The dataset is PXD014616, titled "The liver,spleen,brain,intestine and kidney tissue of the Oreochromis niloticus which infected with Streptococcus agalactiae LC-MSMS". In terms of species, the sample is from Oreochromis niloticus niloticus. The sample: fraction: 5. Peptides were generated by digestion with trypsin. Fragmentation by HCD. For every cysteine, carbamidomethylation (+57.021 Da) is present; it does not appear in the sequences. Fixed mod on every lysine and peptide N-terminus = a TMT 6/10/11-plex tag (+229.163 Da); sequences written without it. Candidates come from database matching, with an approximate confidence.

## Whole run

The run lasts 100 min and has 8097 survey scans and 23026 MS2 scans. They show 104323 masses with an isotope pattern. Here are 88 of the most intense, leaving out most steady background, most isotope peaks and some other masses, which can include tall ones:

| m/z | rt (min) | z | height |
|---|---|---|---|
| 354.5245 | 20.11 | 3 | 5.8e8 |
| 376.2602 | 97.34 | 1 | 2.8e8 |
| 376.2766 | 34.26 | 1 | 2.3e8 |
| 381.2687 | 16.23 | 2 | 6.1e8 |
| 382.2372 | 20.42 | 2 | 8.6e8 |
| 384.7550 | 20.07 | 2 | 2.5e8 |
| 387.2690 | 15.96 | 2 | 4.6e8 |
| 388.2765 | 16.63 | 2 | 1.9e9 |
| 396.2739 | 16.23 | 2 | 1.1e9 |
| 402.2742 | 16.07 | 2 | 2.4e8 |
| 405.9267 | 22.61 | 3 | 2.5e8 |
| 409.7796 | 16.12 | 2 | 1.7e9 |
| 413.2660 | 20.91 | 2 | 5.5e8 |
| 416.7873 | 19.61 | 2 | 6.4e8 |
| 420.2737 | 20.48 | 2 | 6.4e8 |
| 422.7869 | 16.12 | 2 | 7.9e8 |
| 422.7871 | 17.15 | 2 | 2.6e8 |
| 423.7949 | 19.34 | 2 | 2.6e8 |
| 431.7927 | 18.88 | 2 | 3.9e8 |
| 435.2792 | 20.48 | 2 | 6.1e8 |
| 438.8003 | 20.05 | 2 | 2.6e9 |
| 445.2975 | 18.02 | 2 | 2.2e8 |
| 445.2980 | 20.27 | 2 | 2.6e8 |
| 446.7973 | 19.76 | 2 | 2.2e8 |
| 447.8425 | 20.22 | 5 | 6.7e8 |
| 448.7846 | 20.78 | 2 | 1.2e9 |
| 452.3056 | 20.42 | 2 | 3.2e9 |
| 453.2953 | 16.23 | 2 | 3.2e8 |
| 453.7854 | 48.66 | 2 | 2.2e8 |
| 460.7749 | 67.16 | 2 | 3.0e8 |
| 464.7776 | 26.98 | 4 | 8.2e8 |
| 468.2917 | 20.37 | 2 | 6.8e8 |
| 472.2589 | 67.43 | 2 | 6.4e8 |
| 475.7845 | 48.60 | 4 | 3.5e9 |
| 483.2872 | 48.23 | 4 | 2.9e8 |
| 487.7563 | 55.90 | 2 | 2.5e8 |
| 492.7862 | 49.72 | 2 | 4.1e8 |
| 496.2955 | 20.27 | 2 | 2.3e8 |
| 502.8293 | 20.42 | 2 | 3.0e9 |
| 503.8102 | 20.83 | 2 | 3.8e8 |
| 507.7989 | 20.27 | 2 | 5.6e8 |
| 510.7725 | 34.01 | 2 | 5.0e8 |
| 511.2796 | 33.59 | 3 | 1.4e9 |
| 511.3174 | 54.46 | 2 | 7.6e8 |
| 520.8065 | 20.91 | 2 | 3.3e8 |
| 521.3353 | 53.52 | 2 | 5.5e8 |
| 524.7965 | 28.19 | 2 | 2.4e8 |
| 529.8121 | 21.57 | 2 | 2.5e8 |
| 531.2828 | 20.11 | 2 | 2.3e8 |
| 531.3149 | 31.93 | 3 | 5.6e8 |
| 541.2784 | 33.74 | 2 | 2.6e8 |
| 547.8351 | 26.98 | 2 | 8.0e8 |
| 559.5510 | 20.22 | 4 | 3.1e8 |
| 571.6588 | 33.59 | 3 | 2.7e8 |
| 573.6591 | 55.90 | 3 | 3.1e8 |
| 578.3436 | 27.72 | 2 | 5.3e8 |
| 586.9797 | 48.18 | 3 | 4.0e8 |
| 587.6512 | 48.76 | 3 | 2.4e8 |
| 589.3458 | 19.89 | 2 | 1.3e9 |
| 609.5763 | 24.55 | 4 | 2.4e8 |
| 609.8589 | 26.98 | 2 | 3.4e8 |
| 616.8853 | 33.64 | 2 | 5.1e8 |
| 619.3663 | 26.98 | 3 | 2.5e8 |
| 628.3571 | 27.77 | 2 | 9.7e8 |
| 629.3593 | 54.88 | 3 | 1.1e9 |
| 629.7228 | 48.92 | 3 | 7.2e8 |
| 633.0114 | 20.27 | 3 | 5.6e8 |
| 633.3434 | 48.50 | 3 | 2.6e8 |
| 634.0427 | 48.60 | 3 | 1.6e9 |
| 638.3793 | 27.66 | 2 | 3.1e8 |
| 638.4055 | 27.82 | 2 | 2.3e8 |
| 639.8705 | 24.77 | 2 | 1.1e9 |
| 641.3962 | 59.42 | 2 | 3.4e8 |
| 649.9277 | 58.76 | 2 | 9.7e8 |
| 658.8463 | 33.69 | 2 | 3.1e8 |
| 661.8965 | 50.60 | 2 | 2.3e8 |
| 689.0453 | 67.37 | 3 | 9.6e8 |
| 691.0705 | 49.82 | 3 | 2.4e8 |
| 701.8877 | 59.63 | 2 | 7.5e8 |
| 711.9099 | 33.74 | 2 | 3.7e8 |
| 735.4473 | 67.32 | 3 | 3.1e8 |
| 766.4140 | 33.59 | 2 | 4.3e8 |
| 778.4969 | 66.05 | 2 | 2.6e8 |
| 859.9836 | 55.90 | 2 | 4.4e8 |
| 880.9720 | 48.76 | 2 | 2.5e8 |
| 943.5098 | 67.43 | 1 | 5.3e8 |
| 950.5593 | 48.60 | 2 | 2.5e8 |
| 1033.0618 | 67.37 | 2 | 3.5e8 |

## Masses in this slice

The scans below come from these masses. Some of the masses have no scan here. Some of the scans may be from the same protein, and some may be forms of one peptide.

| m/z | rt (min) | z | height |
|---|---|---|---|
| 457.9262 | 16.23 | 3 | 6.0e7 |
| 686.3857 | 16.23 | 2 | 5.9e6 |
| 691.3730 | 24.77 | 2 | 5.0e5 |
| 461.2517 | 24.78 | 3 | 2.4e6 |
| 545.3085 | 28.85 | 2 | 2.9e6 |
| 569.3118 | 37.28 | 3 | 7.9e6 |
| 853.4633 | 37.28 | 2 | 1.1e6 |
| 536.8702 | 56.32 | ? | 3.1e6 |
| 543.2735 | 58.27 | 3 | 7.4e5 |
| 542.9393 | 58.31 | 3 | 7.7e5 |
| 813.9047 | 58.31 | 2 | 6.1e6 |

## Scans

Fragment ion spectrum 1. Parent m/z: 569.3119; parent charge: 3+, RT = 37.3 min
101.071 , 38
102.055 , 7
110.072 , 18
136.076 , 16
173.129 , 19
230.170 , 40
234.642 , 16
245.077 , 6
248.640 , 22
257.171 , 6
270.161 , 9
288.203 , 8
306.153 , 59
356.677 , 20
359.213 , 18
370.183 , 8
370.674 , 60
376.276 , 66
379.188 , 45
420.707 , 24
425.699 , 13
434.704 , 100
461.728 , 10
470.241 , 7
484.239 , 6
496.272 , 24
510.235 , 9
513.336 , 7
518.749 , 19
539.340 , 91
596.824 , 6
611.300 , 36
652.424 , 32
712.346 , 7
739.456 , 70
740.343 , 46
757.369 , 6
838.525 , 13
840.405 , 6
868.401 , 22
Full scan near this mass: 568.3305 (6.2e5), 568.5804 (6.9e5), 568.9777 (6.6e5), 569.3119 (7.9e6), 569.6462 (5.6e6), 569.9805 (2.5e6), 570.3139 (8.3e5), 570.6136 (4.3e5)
Putative IDs:
1) Q[Deamidated]HDEQVSLYK [very high]
Assignments: b5++ (434.70), y2+ (539.34), y4+ (739.46), y1+ (376.28), b4++ (370.67), b3++ (306.15), b4+ (740.34), whole tag (230.17), Imm-Q (101.07), b3+ (611.30), y3+ (652.42), b2+ (496.27), b2++ (248.64), b5+ (868.40), b7-H2O++ (518.75), b1+ (359.21), Imm-H (110.07), Imm-Y (136.08), y5+ (838.53), b5-H2O++ (425.70), Imm-E (102.06), a4+ (712.35), internal DE (245.08), a5+ (840.41), b6++ (484.24), y8-H2O++ (596.82)

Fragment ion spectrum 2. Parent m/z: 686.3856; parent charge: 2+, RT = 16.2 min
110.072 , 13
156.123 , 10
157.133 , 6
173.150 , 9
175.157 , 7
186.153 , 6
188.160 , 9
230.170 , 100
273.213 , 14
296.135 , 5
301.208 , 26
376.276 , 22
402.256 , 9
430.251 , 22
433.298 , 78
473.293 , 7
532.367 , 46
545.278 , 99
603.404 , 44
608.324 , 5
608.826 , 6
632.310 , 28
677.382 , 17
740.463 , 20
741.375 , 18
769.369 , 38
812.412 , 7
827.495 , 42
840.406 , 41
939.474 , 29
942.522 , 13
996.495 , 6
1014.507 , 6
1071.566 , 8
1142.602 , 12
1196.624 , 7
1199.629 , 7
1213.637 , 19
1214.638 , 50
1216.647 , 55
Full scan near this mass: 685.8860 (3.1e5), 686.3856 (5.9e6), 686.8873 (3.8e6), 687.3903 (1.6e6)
Putative IDs:
1) AEDSHAVGK [very high]
Assignments: whole tag (230.17), b3+ (545.28), y2+ (433.30), y3+ (532.37), y4+ (603.40), y6+ (827.50), b6+ (840.41), b5+ (769.37), b7+ (939.47), b4+ (632.31), b1+ (301.21), y1+ (376.28), b2+ (430.25), y5+ (740.46), a5+ (741.38), p-H2O++ (677.38), a1+ (273.21), y7+ (942.52), Imm-H (110.07), a2+ (402.26), y8+ (1071.57), a6+ (812.41), b8+ (996.50), internal SHA (296.14)

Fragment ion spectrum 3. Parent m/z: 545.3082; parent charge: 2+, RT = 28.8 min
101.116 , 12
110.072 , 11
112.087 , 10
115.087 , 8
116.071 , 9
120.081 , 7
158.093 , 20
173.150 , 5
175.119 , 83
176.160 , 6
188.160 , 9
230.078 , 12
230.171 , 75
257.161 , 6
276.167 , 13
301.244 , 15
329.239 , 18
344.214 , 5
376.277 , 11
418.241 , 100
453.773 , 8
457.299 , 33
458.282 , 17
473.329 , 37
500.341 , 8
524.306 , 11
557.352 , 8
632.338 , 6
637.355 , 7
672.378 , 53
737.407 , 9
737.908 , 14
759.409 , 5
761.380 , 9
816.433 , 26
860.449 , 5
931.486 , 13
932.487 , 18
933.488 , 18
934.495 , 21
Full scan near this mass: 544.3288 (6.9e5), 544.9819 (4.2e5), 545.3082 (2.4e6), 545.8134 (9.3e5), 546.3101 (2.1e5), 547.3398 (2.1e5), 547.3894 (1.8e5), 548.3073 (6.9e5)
Putative IDs:
1) VEVDSGVR [very high]
Assignments: y4+ (418.24), y1+ (175.12), whole tag (230.17), b4+ (672.38), b6+ (816.43), y1-NH3+ (158.09), b1+ (329.24), b2+ (458.28), a1+ (301.24), Imm-R-NH3 (112.09), y7+ (761.38), b3+ (557.35), y6+ (632.34), y2-NH3+ (257.16), b5+ (759.41)

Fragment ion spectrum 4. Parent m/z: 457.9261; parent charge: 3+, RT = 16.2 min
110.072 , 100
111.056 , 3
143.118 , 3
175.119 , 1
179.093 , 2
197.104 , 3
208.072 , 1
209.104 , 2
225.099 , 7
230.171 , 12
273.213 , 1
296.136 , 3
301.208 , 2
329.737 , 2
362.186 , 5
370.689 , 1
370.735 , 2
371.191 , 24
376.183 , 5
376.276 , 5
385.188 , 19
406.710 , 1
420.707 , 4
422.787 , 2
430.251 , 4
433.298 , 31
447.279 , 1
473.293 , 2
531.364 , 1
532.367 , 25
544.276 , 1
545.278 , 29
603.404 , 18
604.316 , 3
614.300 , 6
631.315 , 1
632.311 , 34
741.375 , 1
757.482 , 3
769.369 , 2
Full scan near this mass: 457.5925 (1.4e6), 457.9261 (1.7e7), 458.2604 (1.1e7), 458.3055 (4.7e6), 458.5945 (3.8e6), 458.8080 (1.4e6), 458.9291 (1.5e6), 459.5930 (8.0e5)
The same neutral mass as scan 2, in a different charge state and at about the same time. Recurring here: that scan's b2+, b3+, b4+, b5+, y1+, y2+, y3+ and y4+.
Putative IDs:
1) AEDSHAVGK [very high]
Assignments: Imm-H (110.07), b4+ (632.31), y2+ (433.30), b3+ (545.28), y3+ (532.37), b5++ (385.19), y4+ (603.40), whole tag (230.17), internal SH (225.10), b4-H2O+ (614.30), b5-H2O++ (376.18), y1+ (376.28), b6++ (420.71), b2+ (430.25), a4+ (604.32), internal SH-CO (197.10), internal SHA (296.14), b1+ (301.21), internal HA (209.10), y5++ (370.74), b5+ (769.37), a5+ (741.38), a1+ (273.21)

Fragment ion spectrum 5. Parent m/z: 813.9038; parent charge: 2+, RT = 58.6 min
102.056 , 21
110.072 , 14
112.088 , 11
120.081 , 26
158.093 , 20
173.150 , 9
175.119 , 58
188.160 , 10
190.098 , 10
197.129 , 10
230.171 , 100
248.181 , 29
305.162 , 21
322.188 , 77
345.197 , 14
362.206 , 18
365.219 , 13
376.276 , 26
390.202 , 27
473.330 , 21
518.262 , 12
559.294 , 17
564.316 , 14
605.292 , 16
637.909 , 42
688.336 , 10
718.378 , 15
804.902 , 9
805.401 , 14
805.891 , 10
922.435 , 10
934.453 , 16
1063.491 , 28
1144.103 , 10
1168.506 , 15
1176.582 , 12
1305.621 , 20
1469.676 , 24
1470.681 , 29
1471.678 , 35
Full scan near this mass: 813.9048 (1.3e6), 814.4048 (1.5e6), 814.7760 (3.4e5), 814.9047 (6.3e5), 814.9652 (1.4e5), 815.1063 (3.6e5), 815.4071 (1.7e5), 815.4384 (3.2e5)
Putative IDs:
1) CQSLSEELEFR [very high]
Assignments: whole tag (230.17), y2+ (322.19), y1+ (175.12), b7+ (1063.49), b1+ (390.20), Imm-F (120.08), Imm-E (102.06), y2-NH3+ (305.16), y1-NH3+ (158.09), b9+ (1305.62), a1+ (362.21), b3+ (605.29), b6+ (934.45), b4+ (718.38), p-H2O++ 13C (805.40), y4+ (564.32), b2+ (518.26), b8+ (1176.58), Imm-R-NH3 (112.09), p-H2O++ (804.90)

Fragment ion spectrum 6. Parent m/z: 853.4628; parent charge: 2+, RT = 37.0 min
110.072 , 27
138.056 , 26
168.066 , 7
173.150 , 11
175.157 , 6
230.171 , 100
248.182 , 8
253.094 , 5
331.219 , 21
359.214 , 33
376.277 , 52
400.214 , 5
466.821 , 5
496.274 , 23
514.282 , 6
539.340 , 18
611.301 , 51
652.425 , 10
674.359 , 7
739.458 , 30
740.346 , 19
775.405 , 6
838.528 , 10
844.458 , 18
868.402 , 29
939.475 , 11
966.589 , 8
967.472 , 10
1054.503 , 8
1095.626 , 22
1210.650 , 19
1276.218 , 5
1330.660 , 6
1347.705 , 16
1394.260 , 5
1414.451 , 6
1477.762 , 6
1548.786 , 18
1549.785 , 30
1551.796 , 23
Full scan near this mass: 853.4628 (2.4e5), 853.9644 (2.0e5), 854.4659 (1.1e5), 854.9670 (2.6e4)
Same neutral mass as scan 1, at another charge and at about the same time. Shared peaks include scan 1's b3+, b4+, b5+, y1+, y2+, y3+, y4+ and y5+.
Putative IDs:
1) Q[Deamidated]HDEQVSLYK [very high]
Assignments: whole tag (230.17), y1+ (376.28), b3+ (611.30), b1+ (359.21), y4+ (739.46), b5+ (868.40), Imm-H (110.07), b2+ (496.27), y7+ (1095.63), a1+ (331.22), b4+ (740.35), y8+ (1210.65), p-H2O++ (844.46), y2+ (539.34), y9+ (1347.71), a6+ (939.48), y3+ (652.43), b6+ (967.47), y5+ (838.53), y6+ (966.59), b7+ (1054.50), y9++ (674.36), b9+ (1330.66), internal HD (253.09)

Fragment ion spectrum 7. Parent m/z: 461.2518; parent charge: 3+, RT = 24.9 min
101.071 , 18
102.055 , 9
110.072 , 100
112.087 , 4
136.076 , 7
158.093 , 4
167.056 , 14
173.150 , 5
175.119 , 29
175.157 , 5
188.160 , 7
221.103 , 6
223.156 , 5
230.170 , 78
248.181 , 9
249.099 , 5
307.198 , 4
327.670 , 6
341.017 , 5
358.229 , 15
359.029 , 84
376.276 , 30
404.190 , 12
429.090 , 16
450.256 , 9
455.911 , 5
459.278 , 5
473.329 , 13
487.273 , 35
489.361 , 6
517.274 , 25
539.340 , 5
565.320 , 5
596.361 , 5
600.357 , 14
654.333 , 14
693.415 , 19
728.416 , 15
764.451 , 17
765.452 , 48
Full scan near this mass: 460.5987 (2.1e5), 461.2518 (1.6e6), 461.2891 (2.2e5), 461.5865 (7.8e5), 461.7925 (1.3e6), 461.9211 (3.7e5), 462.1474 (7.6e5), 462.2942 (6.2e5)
Putative IDs:
1) QELQHLNDR [very high]
Assignments: Imm-H (110.07), whole tag (230.17), b2+ (487.27), y1+ (175.12), y4+ (517.27), Imm-Q (101.07), b1+ (358.23), b4+ (728.42), b3+ (600.36), y5+ (654.33), y3+ (404.19), Imm-E (102.06), y5++ (327.67), a2+ (459.28), y1-NH3+ (158.09), Imm-R-NH3 (112.09)

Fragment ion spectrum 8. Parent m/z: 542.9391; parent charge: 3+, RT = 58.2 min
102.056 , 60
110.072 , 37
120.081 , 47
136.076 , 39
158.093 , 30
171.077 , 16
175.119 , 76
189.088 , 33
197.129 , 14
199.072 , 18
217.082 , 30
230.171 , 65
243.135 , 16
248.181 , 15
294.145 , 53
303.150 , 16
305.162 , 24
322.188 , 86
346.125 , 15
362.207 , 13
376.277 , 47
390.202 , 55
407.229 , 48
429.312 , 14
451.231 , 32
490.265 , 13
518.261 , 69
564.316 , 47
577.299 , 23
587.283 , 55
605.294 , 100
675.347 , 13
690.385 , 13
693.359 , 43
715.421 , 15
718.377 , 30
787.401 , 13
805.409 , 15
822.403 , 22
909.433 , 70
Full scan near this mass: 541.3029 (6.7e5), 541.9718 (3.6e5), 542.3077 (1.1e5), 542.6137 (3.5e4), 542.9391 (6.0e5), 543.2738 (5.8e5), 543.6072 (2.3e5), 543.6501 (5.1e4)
The same neutral mass as scan 5, in a different charge state and at about the same time. The peaks in common include that scan's b1+, b2+, b3+, b4+, y1+, y2+ and y4+.
Putative IDs:
1) CQSLSEELEFR [very high]
Assignments: b3+ (605.29), y2+ (322.19), y1+ (175.12), y7+ (909.43), b2+ (518.26), whole tag (230.17), Imm-E (102.06), b1+ (390.20), b3-H2O+ (587.28), y4+ (564.32), Imm-F (120.08), y5+ (693.36), internal SE-CO (189.09), y3+ (451.23), internal SE (217.08), y1-NH3+ (158.09), b4+ (718.38), y2-NH3+ (305.16), a3+ (577.30), y6+ (822.40), internal SE-H2O (199.07), internal EL (243.14), internal SEE (346.13), b5+ (805.41), b5-H2O+ (787.40), a4+ (690.39), y5-H2O+ (675.35), a1+ (362.21), a2+ (490.27)

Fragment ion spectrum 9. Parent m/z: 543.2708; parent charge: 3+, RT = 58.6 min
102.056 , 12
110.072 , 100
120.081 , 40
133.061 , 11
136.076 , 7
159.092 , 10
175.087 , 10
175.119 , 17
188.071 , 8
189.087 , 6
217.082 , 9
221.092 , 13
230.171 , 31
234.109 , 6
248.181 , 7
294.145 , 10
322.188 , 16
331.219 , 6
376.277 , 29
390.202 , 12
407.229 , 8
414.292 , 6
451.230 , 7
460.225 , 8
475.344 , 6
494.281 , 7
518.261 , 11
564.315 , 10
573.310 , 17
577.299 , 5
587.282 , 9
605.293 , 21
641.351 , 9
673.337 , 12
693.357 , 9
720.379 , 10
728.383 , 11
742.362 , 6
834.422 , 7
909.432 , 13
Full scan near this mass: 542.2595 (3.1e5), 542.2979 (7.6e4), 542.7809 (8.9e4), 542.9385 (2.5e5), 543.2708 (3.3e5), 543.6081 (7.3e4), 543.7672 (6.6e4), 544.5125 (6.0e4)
Putative IDs:
1) CQSLSEELEFR at M+1 [high]
Assignments: Imm-F (120.08), whole tag (230.17), b3+ (605.29), y1+ (175.12), y2+ (322.19), y7+ (909.43), b1+ (390.20), Imm-E (102.06), b2+ (518.26), y4+ (564.32), b3-H2O+ (587.28), y5+ (693.36), y3+ (451.23), a3+ (577.30)

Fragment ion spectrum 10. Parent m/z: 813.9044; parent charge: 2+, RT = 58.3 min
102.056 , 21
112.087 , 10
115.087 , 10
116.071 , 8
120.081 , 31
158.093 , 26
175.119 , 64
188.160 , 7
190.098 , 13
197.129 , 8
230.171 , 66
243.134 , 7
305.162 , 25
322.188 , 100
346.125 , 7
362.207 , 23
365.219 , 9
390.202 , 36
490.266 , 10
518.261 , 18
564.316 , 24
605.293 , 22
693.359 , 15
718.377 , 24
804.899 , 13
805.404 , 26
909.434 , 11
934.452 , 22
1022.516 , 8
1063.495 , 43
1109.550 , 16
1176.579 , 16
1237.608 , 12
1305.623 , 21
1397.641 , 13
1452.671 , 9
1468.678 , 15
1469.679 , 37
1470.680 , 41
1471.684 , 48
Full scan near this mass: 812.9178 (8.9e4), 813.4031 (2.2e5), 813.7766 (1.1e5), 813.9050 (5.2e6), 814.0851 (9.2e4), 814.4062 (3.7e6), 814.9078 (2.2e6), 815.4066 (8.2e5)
Same precursor as scan 5 and at about the same time. The peaks in common include scan 5's b4+, b6+, b7+, b8+, b9+, y1+, y2+ and y4+.
Putative IDs:
1) CQSLSEELEFR [very high]
Assignments: y2+ (322.19), whole tag (230.17), y1+ (175.12), b7+ (1063.50), b1+ (390.20), Imm-F (120.08), b5+ (805.40), y1-NH3+ (158.09), y2-NH3+ (305.16), y4+ (564.32), b4+ (718.38), a1+ (362.21), b3+ (605.29), b6+ (934.45), b9+ (1305.62), Imm-E (102.06), b2+ (518.26), b8+ (1176.58), y9+ (1109.55), y5+ (693.36), p-H2O++ (804.90), y10+ (1237.61), y7+ (909.43), Imm-R-NH3 (112.09), a2+ (490.27), y8+ (1022.52), internal SEE (346.13), internal EL (243.13)

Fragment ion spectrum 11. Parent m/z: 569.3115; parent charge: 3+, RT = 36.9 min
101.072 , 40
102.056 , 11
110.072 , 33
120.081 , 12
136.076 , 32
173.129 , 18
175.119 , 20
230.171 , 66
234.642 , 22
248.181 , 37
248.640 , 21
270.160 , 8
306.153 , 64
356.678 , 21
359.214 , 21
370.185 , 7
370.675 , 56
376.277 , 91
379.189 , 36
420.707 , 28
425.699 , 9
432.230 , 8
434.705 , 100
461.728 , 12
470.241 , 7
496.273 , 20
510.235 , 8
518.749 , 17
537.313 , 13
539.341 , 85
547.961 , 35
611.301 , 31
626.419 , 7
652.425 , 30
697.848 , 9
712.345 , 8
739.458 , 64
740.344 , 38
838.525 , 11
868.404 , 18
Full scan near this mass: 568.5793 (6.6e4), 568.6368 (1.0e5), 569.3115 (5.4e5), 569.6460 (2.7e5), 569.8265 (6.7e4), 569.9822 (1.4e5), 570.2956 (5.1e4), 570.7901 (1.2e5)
The same precursor as scan 1 and at about the same time. Shared peaks include that scan's b4++, b5+, b5++, y1+, y2+, y3+, y4+ and y5+.
Putative IDs:
1) Q[Deamidated]HDEQVSLYK [very high]
Assignments: b5++ (434.71), y1+ (376.28), y2+ (539.34), whole tag (230.17), b3++ (306.15), y4+ (739.46), b4++ (370.68), Imm-Q (101.07), b4+ (740.34), Imm-H (110.07), Imm-Y (136.08), b3+ (611.30), y3+ (652.43), b1+ (359.21), b2++ (248.64), b2+ (496.27), b5+ (868.40), b7-H2O++ (518.75), Imm-E (102.06), y5+ (838.53), b5-H2O++ (425.70), a4+ (712.35)

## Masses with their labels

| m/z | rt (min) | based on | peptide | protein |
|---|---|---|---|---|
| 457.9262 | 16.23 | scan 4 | AEDSHAVGK | LMNB2 |
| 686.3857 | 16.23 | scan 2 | AEDSHAVGK | LMNB2 |
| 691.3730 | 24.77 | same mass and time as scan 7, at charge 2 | QELQHLNDR | LMNB2 |
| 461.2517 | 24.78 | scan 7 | QELQHLNDR | LMNB2 |
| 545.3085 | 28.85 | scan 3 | VEVDSGVR | LMNB2 |
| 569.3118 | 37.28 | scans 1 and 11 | Q[Deamidated]HDEQVSLYK | LMNB2 |
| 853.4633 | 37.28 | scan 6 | Q[Deamidated]HDEQVSLYK | LMNB2 |
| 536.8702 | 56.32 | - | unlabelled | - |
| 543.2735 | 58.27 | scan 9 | CQSLSEELEFR at M+1 | LMNB2 |
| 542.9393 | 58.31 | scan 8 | CQSLSEELEFR | LMNB2 |
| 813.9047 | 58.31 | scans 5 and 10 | CQSLSEELEFR | LMNB2 |

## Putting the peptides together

- Scans 1, 2, 3, 4, 5, 6, 7, 8, 9, 10 and 11: 5 peptides of Lamin B2 (LMNB2, A0A669DUM8). These scans cover residues 47-55, 186-194, 211-221, 241-248 and 265-274 of its 616 residues.